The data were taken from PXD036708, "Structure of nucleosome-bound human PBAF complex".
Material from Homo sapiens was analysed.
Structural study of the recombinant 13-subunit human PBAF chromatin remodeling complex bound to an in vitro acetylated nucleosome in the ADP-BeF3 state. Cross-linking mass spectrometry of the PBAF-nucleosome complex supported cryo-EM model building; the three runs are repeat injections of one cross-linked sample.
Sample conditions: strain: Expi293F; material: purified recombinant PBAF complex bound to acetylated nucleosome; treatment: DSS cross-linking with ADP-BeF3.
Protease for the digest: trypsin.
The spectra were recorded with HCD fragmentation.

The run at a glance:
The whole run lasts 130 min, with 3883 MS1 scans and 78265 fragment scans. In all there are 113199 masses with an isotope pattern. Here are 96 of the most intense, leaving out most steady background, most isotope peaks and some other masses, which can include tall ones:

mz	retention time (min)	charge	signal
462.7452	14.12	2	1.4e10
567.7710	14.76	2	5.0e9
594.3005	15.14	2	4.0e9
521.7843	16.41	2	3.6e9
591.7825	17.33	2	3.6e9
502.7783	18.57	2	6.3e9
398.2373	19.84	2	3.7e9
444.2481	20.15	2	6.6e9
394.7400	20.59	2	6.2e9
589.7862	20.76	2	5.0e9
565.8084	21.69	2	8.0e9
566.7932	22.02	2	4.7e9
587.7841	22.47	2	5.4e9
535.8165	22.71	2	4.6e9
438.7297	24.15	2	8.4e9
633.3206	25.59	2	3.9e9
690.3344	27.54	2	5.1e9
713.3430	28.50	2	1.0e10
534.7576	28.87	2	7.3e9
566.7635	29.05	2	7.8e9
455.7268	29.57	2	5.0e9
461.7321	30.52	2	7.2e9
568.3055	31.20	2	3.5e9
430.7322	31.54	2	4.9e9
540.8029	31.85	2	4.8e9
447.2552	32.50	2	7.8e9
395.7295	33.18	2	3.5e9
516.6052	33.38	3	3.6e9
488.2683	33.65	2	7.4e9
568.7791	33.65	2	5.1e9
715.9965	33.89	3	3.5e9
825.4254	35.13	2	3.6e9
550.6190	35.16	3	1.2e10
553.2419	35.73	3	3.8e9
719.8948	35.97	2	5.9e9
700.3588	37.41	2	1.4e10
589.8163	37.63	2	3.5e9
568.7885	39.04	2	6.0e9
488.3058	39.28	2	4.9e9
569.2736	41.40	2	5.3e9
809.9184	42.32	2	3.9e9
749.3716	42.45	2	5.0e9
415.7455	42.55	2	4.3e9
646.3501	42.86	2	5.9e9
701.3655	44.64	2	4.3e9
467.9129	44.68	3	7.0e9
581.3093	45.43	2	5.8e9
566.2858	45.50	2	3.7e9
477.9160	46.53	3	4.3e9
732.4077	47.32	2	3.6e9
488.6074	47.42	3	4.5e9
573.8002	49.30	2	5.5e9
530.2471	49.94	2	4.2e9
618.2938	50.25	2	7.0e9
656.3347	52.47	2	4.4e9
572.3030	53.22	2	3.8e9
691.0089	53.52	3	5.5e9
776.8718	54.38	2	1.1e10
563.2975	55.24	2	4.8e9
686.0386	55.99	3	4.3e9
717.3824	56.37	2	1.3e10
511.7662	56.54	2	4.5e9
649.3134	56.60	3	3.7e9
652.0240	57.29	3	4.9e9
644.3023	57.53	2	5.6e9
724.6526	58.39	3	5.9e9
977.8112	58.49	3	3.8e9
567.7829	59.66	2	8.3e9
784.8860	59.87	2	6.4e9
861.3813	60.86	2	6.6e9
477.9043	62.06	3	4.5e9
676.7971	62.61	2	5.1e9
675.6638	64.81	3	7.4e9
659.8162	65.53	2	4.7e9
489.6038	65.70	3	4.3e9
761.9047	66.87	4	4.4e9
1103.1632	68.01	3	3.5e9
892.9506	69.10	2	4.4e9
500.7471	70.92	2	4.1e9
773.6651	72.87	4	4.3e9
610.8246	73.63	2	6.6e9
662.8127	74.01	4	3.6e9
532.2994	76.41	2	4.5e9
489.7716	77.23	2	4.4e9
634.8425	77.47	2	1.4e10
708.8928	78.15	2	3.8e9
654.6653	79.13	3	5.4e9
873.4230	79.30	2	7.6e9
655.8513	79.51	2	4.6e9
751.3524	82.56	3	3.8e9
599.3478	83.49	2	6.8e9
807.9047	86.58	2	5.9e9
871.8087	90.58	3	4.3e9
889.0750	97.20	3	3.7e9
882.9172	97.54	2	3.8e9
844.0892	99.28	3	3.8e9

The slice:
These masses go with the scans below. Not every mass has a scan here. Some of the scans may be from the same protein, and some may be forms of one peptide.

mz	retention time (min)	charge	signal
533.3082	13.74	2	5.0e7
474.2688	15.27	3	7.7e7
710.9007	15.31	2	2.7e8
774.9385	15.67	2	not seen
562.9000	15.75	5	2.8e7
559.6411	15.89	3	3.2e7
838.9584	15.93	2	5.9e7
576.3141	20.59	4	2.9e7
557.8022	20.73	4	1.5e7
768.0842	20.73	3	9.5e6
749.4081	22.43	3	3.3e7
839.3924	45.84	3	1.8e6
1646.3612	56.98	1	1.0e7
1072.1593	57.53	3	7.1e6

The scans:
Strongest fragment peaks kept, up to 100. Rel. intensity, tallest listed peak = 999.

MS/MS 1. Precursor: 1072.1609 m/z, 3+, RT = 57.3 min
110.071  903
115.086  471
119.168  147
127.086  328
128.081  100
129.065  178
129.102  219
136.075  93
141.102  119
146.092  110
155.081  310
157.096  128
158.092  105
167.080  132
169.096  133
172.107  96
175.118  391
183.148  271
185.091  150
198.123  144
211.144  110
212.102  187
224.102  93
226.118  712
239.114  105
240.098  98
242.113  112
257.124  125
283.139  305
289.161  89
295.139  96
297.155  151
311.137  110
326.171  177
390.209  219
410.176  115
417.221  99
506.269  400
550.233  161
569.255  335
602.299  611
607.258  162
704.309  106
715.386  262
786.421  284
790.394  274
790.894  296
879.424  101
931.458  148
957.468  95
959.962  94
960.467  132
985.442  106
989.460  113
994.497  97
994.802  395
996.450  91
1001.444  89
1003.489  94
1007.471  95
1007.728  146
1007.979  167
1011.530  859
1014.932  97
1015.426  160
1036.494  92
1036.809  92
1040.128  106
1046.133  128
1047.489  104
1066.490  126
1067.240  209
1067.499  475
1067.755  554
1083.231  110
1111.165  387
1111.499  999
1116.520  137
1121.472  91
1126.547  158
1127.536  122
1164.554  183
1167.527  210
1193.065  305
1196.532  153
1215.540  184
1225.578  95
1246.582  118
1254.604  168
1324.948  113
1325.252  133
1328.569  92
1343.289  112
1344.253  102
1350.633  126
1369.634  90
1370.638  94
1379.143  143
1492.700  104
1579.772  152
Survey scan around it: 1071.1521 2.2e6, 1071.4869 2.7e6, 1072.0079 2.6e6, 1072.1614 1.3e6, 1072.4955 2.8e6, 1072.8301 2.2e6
Peptide call: MTPQGPSMGPPGYGGNPSVRPGLAQSGMDQSR 90%
Protein: SWI/SNF-related matrix-associated actin-dependent regulator of chromatin subfamily D member 1 (SMARCD1, Q96GM5)
Peak labels: y21^2+ = 1067.499, y30^3+ = 994.802, y1 = 175.118, y24^2+ = 1193.065, y3 = 390.209, y23^2+ = 1164.554, y28^2+ = 1379.143, p-NH3^3+ = 1066.490, y27^2+ = 1350.633, y12 = 1246.582, y1-NH3 = 158.092, y19^2+ = 957.468, y28-NH3^2+ = 1370.638, imm. Y = 136.075, b12-NH3 = 1121.472

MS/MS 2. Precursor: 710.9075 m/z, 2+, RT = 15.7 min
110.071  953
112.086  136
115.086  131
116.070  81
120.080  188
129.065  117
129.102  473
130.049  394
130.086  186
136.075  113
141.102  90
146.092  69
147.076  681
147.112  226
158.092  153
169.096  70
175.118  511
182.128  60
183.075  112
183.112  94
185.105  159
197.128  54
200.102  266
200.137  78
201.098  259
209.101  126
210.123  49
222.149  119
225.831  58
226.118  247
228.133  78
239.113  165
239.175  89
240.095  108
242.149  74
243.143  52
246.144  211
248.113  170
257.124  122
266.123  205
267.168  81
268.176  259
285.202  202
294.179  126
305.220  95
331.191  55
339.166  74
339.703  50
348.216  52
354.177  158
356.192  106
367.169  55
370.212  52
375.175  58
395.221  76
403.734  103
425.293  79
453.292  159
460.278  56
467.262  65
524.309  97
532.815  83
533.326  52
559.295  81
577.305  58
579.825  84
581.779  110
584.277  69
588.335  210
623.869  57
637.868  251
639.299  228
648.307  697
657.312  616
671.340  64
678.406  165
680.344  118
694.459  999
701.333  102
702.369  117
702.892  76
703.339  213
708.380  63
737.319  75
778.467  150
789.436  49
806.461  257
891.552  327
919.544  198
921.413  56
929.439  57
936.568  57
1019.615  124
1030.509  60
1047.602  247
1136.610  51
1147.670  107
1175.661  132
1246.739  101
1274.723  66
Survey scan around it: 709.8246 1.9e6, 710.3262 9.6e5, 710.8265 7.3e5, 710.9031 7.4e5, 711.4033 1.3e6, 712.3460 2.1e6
Peptide call: KRPAPQQIQQVQ 90%
Protein: SWI/SNF-related matrix-associated actin-dependent regulator of chromatin subfamily D member 1 (SMARCD1, Q96GM5)
Peak labels: y1 = 147.076, y1-NH3 = 130.049, a8 = 891.552, b2-NH3 = 268.176, b7 = 806.461, b11^2+ = 637.868, b9 = 1047.602, y2 = 246.144, b10^2+ = 588.335, b2 = 285.202, b8 = 919.544, b6 = 678.406, b4 = 453.292, int(PQQ) = 354.177, a7 = 778.467, imm. R-NH3 = 112.086, b10 = 1175.661, y1-H2O = 129.065, a10 = 1147.670, y3-H2O = 356.192, b7^2+ = 403.734, a11 = 1246.739, b9^2+ = 524.309, b10-NH3^2+ = 579.825, y2-H2O = 228.133, b7-NH3^2+ = 395.221, b11 = 1274.723, int(PQQI) = 467.262, b8^2+ = 460.278, b6-NH3^2+ = 331.191, y10 = 1136.610, b6^2+ = 339.703, b7-NH3 = 789.436

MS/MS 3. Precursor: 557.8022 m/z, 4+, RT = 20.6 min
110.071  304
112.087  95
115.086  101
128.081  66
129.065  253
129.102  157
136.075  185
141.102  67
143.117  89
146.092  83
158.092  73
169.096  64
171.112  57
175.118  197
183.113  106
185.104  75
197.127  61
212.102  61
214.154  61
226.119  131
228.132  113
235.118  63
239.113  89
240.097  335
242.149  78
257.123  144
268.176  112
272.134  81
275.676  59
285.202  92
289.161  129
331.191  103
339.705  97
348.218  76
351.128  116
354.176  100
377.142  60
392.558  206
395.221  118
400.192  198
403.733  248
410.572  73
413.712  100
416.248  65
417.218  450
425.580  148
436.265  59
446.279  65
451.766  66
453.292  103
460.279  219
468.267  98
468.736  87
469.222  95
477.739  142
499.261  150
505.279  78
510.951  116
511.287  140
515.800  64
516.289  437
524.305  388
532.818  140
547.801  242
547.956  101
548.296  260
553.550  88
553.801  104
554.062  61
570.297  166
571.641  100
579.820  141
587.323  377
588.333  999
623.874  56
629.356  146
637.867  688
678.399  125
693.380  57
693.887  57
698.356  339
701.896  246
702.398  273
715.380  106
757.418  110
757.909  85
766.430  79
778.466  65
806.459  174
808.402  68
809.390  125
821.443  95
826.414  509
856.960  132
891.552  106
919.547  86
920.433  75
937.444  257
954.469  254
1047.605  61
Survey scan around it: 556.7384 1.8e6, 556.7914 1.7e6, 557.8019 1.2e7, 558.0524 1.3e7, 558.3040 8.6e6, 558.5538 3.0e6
Relative to scan 2, this peptide measures about 807.38 Da heavier. Shared peaks include that scan's b7, b7^2+, b8, b8^2+, b9, b9^2+, b10^2+ and b11^2+. Shifted by that mass: scan 2's y1 to 954.469 (y8 here).
Peptide call: KRPAPQQIQQVQQ(-nh3)QAVQNR 70% or KRPAPQQIQQVQQQ(-nh3)AVQNR 5%
Protein: SWI/SNF-related matrix-associated actin-dependent regulator of chromatin subfamily D member 1 (SMARCD1, Q96GM5), if the peptide is right
Peak labels (best match): b10^2+ = 588.333, b11^2+ = 637.867, y7 = 826.414, y3 = 417.218, y4 = 516.289, b9^2+ = 524.305, y5 = 587.323, y6-NH3 = 698.356, int(QQ(-nh3)) = 240.097, b12^2+ isotope = 702.398, y8-NH3 = 937.444, y8 = 954.469, b7^2+ = 403.733, b12^2+ = 701.896, b8^2+ = 460.279, b10^3+ = 392.558, y3-NH3 = 400.192, y1 = 175.118, b7 = 806.459, y5-NH3 = 570.297, y4-NH3 = 499.261, b11^3+ = 425.580, b11-NH3^2+ = 629.356, int(QQ) = 257.123, y8^2+ = 477.739, b10-NH3^2+ = 579.820, b15^2+ = 856.960, int(PQ) = 226.119, y2 = 289.161, b6 = 678.399, y7-NH3 = 809.390, b7-NH3^2+ = 395.221, int(QV) = 228.132, b2-NH3 = 268.176, b13^2+ = 757.418, a8 = 891.552, y6 = 715.380, p-NH3^4+ isotope = 553.801, b4 = 453.292, b6-NH3^2+ = 331.191, y7^2+ = 413.712, int(PQQ) = 354.176, b15^3+ = 571.641, b12^3+ = 468.267, b6^2+ = 339.705, b14^2+ = 821.443, y8-NH3^2+ = 469.222, imm. R-NH3 = 112.087, b2 = 285.202, int(AV-CO) = 143.117, p-NH3^4+ = 553.550, b8 = 919.547, y2-NH3 = 272.134, b13^3+ = 505.279, int(QI) = 242.149, y1-NH3 = 158.092, int(PA-CO) = 141.102, b8-NH3^2+ = 451.766, a7 = 778.466, int(PA) = 169.096, int(QI-CO) = 214.154, int(QQ(-nh3)-CO) = 212.102, b9 = 1047.605, b4-NH3 = 436.265, b5^2+ = 275.676, b12-NH3^2+ isotope = 693.887, int(AV) = 171.112, b12-NH3^2+ = 693.380

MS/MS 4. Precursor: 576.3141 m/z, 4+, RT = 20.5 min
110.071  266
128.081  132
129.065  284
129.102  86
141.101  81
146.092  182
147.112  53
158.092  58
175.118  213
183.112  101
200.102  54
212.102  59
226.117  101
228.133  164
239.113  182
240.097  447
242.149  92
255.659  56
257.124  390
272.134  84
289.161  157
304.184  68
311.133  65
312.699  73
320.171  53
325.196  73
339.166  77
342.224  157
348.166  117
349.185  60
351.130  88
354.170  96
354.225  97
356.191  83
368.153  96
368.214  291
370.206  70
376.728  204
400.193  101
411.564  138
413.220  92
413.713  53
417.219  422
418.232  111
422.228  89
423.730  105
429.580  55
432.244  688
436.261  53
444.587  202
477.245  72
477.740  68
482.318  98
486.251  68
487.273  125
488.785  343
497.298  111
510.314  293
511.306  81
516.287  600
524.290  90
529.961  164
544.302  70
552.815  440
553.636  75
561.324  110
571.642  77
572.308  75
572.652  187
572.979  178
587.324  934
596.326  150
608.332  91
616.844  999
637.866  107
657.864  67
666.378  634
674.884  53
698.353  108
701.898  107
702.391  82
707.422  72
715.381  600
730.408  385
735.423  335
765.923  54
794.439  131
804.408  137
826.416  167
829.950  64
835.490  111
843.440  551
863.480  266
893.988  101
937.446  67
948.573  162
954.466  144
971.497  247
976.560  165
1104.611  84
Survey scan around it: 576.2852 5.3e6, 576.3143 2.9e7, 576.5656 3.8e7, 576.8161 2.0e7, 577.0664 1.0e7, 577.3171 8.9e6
Peptide call: (cam)-KRPAPQQIQQVQQQAVQNR 60% or K(cam)RPAPQQIQQVQQQAVQNR 10%
Protein: SWI/SNF-related matrix-associated actin-dependent regulator of chromatin subfamily D member 1 (SMARCD1, Q96GM5), if the peptide is right
Peak labels (best match): b10^2+ = 616.844, y5 = 587.324, b7^2+ = 432.244, b11^2+ = 666.378, y4 = 516.287, y6 = 715.381, y7 = 843.440, b9^2+ = 552.815, y3 = 417.219, int(QQ) = 257.124, b12^2+ = 730.408, b8^2+ = 488.785, b6 = 735.423, b4 = 510.314, b6^2+ = 368.214, b7 = 863.480, y8 = 971.497, y1 = 175.118, b11^3+ = 444.587, b14^3+ = 572.652, y7-NH3 = 826.416, b8 = 976.560, int(QV) = 228.133, b13^3+ = 529.961, a8 = 948.573, y2 = 289.161, b2 = 342.224, b15^3+ = 596.326, y8-NH3 = 954.466, b10^3+ = 411.564, b13^2+ = 794.439, b12^3+ = 487.273, a7 = 835.490, y6-NH3 = 698.353, b7-NH3^2+ = 423.730, y3-NH3 = 400.193, b15^2+ = 893.988, int(PQ) = 226.117, a4 = 482.318, int(QI) = 242.149, b10-NH3^2+ = 608.332, y7^2+ = 422.228, y2-NH3 = 272.134, int(QQV) = 356.191, b2-NH3 = 325.196, int(QQI) = 370.206, b9-NH3^2+ = 544.302, y8-NH3^2+ = 477.740, b5^2+ = 304.184, y8^2+ = 486.251, b11-NH3^2+ = 657.864, y1-NH3 = 158.092, b4^2+ = 255.659, int(QA) = 200.102, y7-NH3^2+ = 413.713

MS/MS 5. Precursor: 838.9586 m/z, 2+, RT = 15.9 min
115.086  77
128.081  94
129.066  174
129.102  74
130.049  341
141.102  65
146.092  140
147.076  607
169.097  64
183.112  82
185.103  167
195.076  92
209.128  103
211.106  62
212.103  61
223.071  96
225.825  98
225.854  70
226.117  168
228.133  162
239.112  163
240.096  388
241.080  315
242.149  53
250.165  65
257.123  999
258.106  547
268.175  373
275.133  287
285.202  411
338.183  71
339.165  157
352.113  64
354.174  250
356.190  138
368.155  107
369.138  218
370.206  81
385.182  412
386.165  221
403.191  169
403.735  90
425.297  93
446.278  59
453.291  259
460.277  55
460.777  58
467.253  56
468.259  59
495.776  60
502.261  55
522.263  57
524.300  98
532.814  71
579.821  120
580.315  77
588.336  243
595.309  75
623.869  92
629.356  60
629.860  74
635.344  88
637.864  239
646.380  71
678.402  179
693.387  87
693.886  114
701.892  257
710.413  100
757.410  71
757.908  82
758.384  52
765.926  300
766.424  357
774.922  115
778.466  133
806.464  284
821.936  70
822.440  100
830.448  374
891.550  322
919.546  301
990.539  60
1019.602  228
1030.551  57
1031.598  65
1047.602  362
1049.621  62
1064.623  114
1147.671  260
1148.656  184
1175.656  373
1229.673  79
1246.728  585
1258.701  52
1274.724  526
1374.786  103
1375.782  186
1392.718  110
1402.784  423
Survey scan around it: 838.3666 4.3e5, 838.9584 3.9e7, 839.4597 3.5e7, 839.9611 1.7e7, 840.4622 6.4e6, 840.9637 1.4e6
Relative to scan 2, this peptide measures about 256.10 Da heavier. Recurring here: that scan's b8^2+, b9, b9^2+, b10, b10^2+, b11, b11^2+ and y1. Shifted by that mass: that scan's y10 to 1392.718 (y12 here).
Peptide call: KRPAPQQIQQVQQQ 99%
Protein: SWI/SNF-related matrix-associated actin-dependent regulator of chromatin subfamily D member 1 (SMARCD1, Q96GM5)
Peak labels: y2-H2O = 257.123, y1 = 147.076, a11 = 1246.728, y2-NH3 = 258.106, b11 = 1274.724, b12 = 1402.784, y3-H2O = 385.182, b2 = 285.202, p-NH3^2+ = 830.448, b10 = 1175.656, b2-NH3 = 268.175, b9 = 1047.602, b13^2+ isotope = 766.424, y1-NH3 = 130.049, a8 = 891.550, b8 = 919.546, b13^2+ = 765.926, y2 = 275.133, b7 = 806.464, a10 = 1147.671, b4 = 453.291, b12^2+ = 701.892, int(PQQ) = 354.174, b10^2+ = 588.336, b11^2+ = 637.864, a9 = 1019.602, y3-NH3 = 386.165, b6 = 678.402, y1-H2O = 129.066, y3 = 403.191, int(PQ) = 226.117, int(QV) = 228.133, int(QQV) = 356.190, a7 = 778.466, b10-NH3^2+ = 579.821, y13^2+ = 774.922, b12-NH3^2+ isotope = 693.886, y12 = 1392.718, a12 = 1374.786, b9^2+ = 524.300, a4 = 425.297, b7^2+ = 403.735, b12-NH3^2+ = 693.387, b13-NH3^2+ isotope = 757.908, int(QQI) = 370.206, b11-NH3^2+ isotope = 629.860, b13-NH3^2+ = 757.410, int(PA-CO) = 141.102, int(PA) = 169.097, b11-NH3^2+ = 629.356, b8^2+ isotope = 460.777, int(PAPQQ) = 522.263, y4 = 502.261, b8^2+ = 460.277, int(QI) = 242.149, y6 = 758.384

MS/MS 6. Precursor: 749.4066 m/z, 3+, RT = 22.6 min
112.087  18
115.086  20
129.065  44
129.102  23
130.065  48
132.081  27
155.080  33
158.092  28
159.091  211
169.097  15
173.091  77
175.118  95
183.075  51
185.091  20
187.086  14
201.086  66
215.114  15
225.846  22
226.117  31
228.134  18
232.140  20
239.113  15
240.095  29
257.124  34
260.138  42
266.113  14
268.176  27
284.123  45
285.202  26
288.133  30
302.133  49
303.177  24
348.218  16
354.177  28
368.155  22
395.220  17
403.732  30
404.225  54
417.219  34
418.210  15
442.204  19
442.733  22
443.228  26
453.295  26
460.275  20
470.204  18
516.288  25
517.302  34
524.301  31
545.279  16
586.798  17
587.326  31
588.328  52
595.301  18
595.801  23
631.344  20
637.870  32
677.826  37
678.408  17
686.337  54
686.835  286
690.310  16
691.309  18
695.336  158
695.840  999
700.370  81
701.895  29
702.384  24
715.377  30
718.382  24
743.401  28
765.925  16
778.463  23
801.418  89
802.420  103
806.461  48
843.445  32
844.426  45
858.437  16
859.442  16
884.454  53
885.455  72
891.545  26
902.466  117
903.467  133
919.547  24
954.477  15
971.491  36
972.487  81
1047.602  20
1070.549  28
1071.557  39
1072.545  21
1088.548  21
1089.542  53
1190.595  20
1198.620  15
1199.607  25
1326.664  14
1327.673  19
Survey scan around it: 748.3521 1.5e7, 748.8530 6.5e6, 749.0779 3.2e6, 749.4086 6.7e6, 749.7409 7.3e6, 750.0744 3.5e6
Peptide call: KRPAPQQIQQVQQ(deam)QAVQNR 45% or KRPAPQQIQQVQQQ(deam)AVQNR 40% or KRPAPQQIQQVQ(deam)QQAVQNR 10%
Protein: SWI/SNF-related matrix-associated actin-dependent regulator of chromatin subfamily D member 1 (SMARCD1, Q96GM5)
Peak labels (best match): y1 = 175.118, y8 = 972.487, b10^2+ = 588.328, b7 = 806.461, y7 = 844.426, y9 = 1071.557, y3 = 417.219, b11^2+ = 637.870, y5 = 587.326, b9^2+ = 524.301, b7^2+ = 403.732, y6 = 715.377, b12^2+ = 701.895, y1-NH3 = 158.092, p-H2O^3+ = 743.401, b2-NH3 = 268.176, a8 = 891.545, b4 = 453.295, b2 = 285.202, y4 = 516.288, y10 = 1199.607, b8 = 919.547, a7 = 778.463, b8^2+ = 460.275, b9 = 1047.602, y11 = 1327.673, imm. R-NH3 = 112.087, b6 = 678.408, b7-NH3^2+ = 395.220

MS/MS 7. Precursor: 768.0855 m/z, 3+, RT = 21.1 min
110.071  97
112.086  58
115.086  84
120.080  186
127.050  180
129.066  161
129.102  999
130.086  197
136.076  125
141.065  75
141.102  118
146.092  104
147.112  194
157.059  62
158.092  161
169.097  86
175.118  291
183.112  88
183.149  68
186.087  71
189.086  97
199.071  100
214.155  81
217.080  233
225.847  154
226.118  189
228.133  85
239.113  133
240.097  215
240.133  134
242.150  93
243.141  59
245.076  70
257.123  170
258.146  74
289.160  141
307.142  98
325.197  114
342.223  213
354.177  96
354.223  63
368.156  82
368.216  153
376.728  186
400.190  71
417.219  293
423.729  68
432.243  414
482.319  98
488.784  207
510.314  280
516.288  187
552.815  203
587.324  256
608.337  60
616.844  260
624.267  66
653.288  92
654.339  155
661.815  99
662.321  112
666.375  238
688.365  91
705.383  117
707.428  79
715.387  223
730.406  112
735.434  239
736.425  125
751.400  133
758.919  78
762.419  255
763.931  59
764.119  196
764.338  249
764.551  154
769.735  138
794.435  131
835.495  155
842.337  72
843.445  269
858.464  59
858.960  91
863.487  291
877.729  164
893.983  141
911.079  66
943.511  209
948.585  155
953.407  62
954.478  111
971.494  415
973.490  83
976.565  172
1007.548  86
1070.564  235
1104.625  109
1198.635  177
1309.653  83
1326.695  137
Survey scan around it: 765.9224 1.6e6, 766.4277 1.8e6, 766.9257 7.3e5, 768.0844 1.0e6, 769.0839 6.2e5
Peptide call: (cam)-KRPAPQQIQQVQQQAVQNR 70%
Protein: SWI/SNF-related matrix-associated actin-dependent regulator of chromatin subfamily D member 1 (SMARCD1, Q96GM5), if the peptide is right
Peak labels: y8 = 971.494, b7^2+ = 432.243, y3 = 417.219, b7 = 863.487, y1 = 175.118, b4 = 510.314, y7 = 843.445, b10^2+ = 616.844, y5 = 587.324, b11^2+ = 666.375, y9 = 1070.564, y6 = 715.387, b2 = 342.223, b16^2+ = 943.511, b8^2+ = 488.784, b9^2+ = 552.815, int(PQ) = 226.118, y4 = 516.288, y10 = 1198.635, b8 = 976.565, int(QQ) = 257.123, y1-NH3 = 158.092, b6^2+ = 368.216, b15^2+ = 893.983, y2 = 289.160, y11 = 1326.695, b13^2+ = 794.435, int(PA-CO) = 141.102, b2-NH3 = 325.197, b12^2+ = 730.406, y8-NH3 = 954.478, b9 = 1104.625, a4 = 482.319, int(PQQ) = 354.177, int(QI) = 242.150, b14^2+ isotope = 858.960, int(PA) = 169.097, b17^2+ = 1007.548, int(QV) = 228.133, y11-NH3 = 1309.653, int(QI-CO) = 214.155, y3-NH3 = 400.190, b7-NH3^2+ = 423.729, b10-NH3^2+ = 608.337, b14^2+ = 858.464, imm. R-NH3 = 112.086

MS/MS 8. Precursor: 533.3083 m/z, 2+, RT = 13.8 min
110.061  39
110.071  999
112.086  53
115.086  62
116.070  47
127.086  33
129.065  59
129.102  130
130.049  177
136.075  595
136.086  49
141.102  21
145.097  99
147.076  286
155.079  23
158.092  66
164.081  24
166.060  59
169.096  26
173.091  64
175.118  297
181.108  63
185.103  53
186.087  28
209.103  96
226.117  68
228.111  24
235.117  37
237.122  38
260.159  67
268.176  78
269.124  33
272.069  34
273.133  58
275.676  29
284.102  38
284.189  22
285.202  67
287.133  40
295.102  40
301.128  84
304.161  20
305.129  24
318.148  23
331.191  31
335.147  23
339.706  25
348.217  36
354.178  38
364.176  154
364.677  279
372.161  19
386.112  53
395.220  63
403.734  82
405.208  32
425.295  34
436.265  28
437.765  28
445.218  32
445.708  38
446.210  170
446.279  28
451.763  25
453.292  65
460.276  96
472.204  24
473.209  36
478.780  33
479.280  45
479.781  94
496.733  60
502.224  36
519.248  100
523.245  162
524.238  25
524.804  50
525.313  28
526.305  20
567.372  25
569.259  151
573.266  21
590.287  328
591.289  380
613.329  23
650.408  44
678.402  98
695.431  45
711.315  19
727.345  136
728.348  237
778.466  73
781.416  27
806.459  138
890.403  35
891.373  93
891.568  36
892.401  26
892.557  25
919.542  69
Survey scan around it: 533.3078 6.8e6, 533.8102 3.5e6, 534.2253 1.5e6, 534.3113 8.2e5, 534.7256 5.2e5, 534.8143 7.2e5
Compared with scan 2, this peptide measures about 355.20 Da lighter. The peaks in common include that scan's b4, b6, b6^2+, b7, b7^2+, b8, b8^2+ and y1. Shifted by that mass: that scan's y10 to 781.416 (y7 here).
Peptide call: KRPAPQQIQ 99%
Protein: SWI/SNF-related matrix-associated actin-dependent regulator of chromatin subfamily D member 1 (SMARCD1, Q96GM5)
Peak labels: y1 = 147.076, y1-NH3 = 130.049, b7 = 806.459, b6 = 678.402, b8^2+ = 460.276, b7^2+ = 403.734, b2-NH3 = 268.176, a7 = 778.466, b8 = 919.542, b2 = 285.202, y2 = 260.159, b4 = 453.292, b7-NH3^2+ = 395.220, y1-H2O = 129.065, imm. R-NH3 = 112.086, a6 = 650.408, a4 = 425.295, b6-NH3^2+ = 331.191, b5^2+ = 275.676, b4-NH3 = 436.265, y7 = 781.416, b8-NH3^2+ = 451.763, b6^2+ = 339.706, y5 = 613.329

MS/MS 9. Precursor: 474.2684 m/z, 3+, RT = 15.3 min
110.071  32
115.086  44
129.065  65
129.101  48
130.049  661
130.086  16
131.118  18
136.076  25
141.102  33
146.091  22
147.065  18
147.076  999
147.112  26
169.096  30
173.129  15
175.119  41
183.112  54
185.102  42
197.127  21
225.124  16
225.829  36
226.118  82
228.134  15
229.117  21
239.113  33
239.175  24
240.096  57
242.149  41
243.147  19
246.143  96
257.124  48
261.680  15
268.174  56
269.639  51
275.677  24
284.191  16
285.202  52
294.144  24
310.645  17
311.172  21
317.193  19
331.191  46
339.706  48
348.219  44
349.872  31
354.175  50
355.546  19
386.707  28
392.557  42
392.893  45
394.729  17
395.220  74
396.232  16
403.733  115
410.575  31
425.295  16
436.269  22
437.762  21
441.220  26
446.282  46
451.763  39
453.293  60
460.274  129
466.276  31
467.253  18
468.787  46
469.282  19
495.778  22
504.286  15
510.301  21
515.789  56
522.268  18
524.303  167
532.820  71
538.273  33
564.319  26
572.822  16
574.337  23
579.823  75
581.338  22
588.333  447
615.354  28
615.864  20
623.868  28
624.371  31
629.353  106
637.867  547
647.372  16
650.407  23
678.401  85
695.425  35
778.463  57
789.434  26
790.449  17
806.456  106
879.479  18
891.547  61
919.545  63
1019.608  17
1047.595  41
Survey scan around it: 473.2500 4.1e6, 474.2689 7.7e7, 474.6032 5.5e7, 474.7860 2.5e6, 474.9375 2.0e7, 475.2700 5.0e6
The same neutral mass as scan 2, at another charge and at about the same time. Recurring here: that scan's b8, b8^2+, b9, b9^2+, b10^2+, b11^2+, y1 and y2.
Peptide call: KRPAPQQIQQVQ 99%
Protein: SWI/SNF-related matrix-associated actin-dependent regulator of chromatin subfamily D member 1 (SMARCD1, Q96GM5)
Peak labels: y1 = 147.076, y1-NH3 = 130.049, b11^2+ = 637.867, b10^2+ = 588.333, b9^2+ = 524.303, b8^2+ = 460.274, b7^2+ = 403.733, b7 = 806.456, b11-NH3^2+ = 629.353, y2 = 246.143, b6 = 678.401, int(PQ) = 226.118, b10-NH3^2+ = 579.823, b7-NH3^2+ = 395.220, y1-H2O = 129.065, b8 = 919.545, a8 = 891.547, b4 = 453.293, a7 = 778.463, b9-NH3^2+ = 515.789, b2-NH3 = 268.174, b2 = 285.202, int(PQQ) = 354.175, b6^2+ = 339.706, int(QQ) = 257.124, b6-NH3^2+ = 331.191, int(QI) = 242.149, b9 = 1047.595, b8-NH3^2+ = 451.763, int(PA-CO) = 141.102, int(PA) = 169.096, b7-NH3 = 789.434, b5^2+ = 275.677, a6 = 650.407, b4-NH3 = 436.269, y2-NH3 = 229.117, int(PAPQQ) = 522.268, a9 = 1019.608, b7-H2O^2+ = 394.729, a4 = 425.295, y2-H2O = 228.134

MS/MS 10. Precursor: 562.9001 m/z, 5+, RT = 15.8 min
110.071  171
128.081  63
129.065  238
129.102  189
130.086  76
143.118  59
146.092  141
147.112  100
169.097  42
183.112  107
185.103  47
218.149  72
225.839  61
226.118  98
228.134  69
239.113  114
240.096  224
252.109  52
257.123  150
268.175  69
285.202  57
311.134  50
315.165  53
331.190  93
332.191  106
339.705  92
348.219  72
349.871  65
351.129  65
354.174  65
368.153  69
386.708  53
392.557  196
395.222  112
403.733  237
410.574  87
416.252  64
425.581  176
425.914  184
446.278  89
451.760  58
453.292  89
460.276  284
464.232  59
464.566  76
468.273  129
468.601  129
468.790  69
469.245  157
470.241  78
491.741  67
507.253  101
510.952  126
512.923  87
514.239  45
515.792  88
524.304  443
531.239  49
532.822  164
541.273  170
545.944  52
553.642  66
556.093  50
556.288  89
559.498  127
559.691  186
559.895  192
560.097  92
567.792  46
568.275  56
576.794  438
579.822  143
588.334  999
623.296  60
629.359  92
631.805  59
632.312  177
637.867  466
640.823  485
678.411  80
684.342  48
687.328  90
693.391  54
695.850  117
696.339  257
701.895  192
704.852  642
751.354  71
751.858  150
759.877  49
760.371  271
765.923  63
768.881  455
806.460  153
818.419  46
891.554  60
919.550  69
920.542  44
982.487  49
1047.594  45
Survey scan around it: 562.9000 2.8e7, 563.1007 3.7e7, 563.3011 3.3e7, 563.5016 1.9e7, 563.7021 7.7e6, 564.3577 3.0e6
Relative to scan 5, this peptide measures about 1133.56 Da heavier. Recurring here: that scan's b8, b8^2+, b9, b9^2+, b10^2+, b11^2+, b12^2+ and b13^2+.
Peptide call: KRPAPQQIQQVQQQAVQNRN(deam)HNAK 55% or KRPAPQQIQQVQQQAVQN(deam)RNHNAK 25% or KRPAPQQIQQVQQQAVQ(deam)NRNHNAK 10%
Protein: SWI/SNF-related matrix-associated actin-dependent regulator of chromatin subfamily D member 1 (SMARCD1, Q96GM5)
Peak labels (best match): b10^2+ = 588.334, y12^2+ = 704.852, y11^2+ = 640.823, b11^2+ = 637.867, y13^2+ = 768.881, b9^2+ = 524.304, y10^2+ = 576.794, b8^2+ = 460.276, y13-NH3^2+ = 760.371, y12-NH3^2+ = 696.339, b7^2+ = 403.733, b10^3+ = 392.557, b12^2+ = 701.895, y1-H2O = 129.102, b11^3+ isotope = 425.914, y11-NH3^2+ = 632.312, b11^3+ = 425.581, imm. H = 110.071, y9^2+ = 541.273, y4 = 469.245, b7 = 806.460, int(QQ) = 257.123, b10-NH3^2+ = 579.822, p-NH3^5+ = 559.498, b13^3+ = 510.952, b7-NH3^2+ = 395.222, y3 = 332.191, y1 = 147.112, int(PQ) = 226.118, b6-NH3^2+ = 331.190, b6^2+ = 339.705, b11-NH3^2+ = 629.359, b4 = 453.292, b9-NH3^2+ = 515.792, y13^3+ = 512.923, y12^3+ = 470.241, y1-NH3 = 130.086, y2 = 218.149, int(QV) = 228.134, b2-NH3 = 268.175, b8 = 919.550, y8^2+ = 491.741, b14^3+ = 553.642, b9^3+ = 349.871, int(PQQ) = 354.174, b13^2+ = 765.923, a8 = 891.554, b8-NH3^2+ = 451.760, b2 = 285.202, y10-NH3^2+ = 568.275, y3-NH3 = 315.165, int(HN) = 252.109, y14^3+ = 545.944, y14^2+ = 818.419, b9 = 1047.594, int(PA) = 169.097

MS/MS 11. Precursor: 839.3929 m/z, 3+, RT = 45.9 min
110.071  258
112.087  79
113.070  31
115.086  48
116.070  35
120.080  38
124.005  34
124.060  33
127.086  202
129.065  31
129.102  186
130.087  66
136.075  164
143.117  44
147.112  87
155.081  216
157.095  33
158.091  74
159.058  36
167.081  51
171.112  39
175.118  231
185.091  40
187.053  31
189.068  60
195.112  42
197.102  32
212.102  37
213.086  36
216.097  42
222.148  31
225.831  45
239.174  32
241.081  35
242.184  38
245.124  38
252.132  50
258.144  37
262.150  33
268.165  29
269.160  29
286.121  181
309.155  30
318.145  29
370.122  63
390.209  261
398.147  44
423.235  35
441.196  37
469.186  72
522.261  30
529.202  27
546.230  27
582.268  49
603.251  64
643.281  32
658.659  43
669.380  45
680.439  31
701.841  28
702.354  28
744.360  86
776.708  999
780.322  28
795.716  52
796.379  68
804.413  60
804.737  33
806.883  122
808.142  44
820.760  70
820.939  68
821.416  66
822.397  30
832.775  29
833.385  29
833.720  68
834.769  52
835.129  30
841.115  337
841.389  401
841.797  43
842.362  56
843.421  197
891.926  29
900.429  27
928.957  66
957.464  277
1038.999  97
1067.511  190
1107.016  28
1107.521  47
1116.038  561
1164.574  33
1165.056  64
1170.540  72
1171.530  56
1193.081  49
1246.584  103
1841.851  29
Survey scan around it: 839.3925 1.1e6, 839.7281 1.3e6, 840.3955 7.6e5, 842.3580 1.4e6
Relative to scan 1, the neutral mass is about 698.30 Da lighter. Shared peaks include scan 1's y1, y3, y12, y19^2+, y21^2+, y23^2+ and y24^2+.
Peptide call: MGPPGYGGNPSVRPGLAQSGMDQSR 99%
Protein: SWI/SNF-related matrix-associated actin-dependent regulator of chromatin subfamily D member 1 (SMARCD1, Q96GM5)
Peak labels: y23^3+ = 776.708, y22^2+ = 1116.038, y19^2+ = 957.464, y3 = 390.209, y1 = 175.118, y16^2+ = 843.421, y21^2+ = 1067.511, b3 = 286.121, imm. Y = 136.075, y12 = 1246.584, y20^2+ = 1038.999, y22^3+ = 744.360, imm. R-NH3 = 112.087, y1-NH3 = 158.091, p-NH3^3+ = 833.720, b17-NH3^2+ = 796.379, y18^2+ = 928.957, b6 = 603.251, b2 = 189.068, b24^2+ = 1171.530, y24^3+ = 795.716, int(GPP) = 252.132, y24^2+ = 1193.081, y22-NH3^2+ = 1107.521, y2-NH3 = 245.124, y2 = 262.150, y23^2+ = 1164.574, int(GPPG) = 309.155, p-H2O^3+ = 833.385, int(PGL) = 268.165, int(PGY) = 318.145, y17-NH3^2+ = 891.926, y7 = 780.322, y13^2+ = 701.841, y22-H2O^2+ = 1107.016, y17^2+ = 900.429, int(PGYGGN) = 546.230

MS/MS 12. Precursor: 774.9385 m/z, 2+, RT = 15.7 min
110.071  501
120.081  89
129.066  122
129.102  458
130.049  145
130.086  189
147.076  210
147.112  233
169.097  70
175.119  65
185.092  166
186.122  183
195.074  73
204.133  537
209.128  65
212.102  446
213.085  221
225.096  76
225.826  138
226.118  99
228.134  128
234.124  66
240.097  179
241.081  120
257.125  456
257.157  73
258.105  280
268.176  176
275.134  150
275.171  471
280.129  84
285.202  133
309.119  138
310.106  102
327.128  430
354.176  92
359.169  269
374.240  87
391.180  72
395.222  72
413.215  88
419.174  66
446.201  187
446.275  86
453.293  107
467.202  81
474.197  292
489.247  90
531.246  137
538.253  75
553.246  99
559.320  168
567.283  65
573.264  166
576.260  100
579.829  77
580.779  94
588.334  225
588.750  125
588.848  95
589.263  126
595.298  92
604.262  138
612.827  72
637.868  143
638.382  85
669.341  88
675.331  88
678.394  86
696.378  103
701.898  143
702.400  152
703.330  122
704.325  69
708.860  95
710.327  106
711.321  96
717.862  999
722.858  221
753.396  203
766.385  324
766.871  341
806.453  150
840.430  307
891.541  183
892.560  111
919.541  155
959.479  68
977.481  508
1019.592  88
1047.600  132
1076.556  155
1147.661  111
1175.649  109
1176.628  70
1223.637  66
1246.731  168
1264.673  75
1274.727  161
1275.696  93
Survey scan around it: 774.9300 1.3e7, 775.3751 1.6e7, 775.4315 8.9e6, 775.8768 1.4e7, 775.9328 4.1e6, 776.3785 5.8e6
Relative to scan 5, this peptide measures about 128.04 Da lighter. Recurring here: that scan's b9, b10, b10^2+, b11, b11^2+, b12^2+, y1 and y2. Moved by the same mass: that scan's y12 to 1264.673 (y11 here).
Peptide call: KRPAPQQIQQVQQ 90%
Protein: SWI/SNF-related matrix-associated actin-dependent regulator of chromatin subfamily D member 1 (SMARCD1, Q96GM5)
Peak labels: y2-H2O = 257.125, y2-NH3 = 258.105, b10^2+ = 588.334, y1 = 147.076, b2-NH3 = 268.176, a11 = 1246.731, b11 = 1274.727, b8 = 919.541, b12^2+ isotope = 702.400, y2 = 275.134, b7 = 806.453, y1-NH3 = 130.049, b12^2+ = 701.898, b11^2+ = 637.868, b2 = 285.202, b9 = 1047.600, y1-H2O = 129.066, a10 = 1147.661, b10 = 1175.649, b4 = 453.293, b6 = 678.394, y11 = 1264.673, b7-NH3^2+ = 395.222

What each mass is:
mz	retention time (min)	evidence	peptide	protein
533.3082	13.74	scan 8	KRPAPQQIQ	SMARCD1
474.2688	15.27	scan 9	KRPAPQQIQQVQ	SMARCD1
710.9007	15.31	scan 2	KRPAPQQIQQVQ	SMARCD1
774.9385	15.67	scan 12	KRPAPQQIQQVQQ	SMARCD1
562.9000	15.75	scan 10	KRPAPQQIQQVQQQAVQNRN(deam)HNAK (site uncertain)	SMARCD1
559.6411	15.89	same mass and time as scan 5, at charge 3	KRPAPQQIQQVQQQ	SMARCD1
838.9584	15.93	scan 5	KRPAPQQIQQVQQQ	SMARCD1
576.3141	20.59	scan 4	(cam)-KRPAPQQIQQVQQQAVQNR (uncertain)	SMARCD1, if the peptide is right
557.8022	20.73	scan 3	KRPAPQQIQQVQQ(-nh3)QAVQNR (uncertain)	SMARCD1, if the peptide is right
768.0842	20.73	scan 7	(cam)-KRPAPQQIQQVQQQAVQNR (uncertain)	SMARCD1, if the peptide is right
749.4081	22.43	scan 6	KRPAPQQIQQVQQ(deam)QAVQNR (site uncertain)	SMARCD1
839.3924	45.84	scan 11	MGPPGYGGNPSVRPGLAQSGMDQSR	SMARCD1
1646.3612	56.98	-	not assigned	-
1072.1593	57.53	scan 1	MTPQGPSMGPPGYGGNPSVRPGLAQSGMDQSR	SMARCD1

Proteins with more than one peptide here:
- Scans 1, 2, 5, 6, 8, 9, 10, 11 and 12: 8 peptides of SWI/SNF-related matrix-associated actin-dependent regulator of chromatin subfamily D member 1 (SMARCD1, Q96GM5). These scans cover residues 69-124 of its 515 residues. Scans 3, 4 and 7 may belong here too.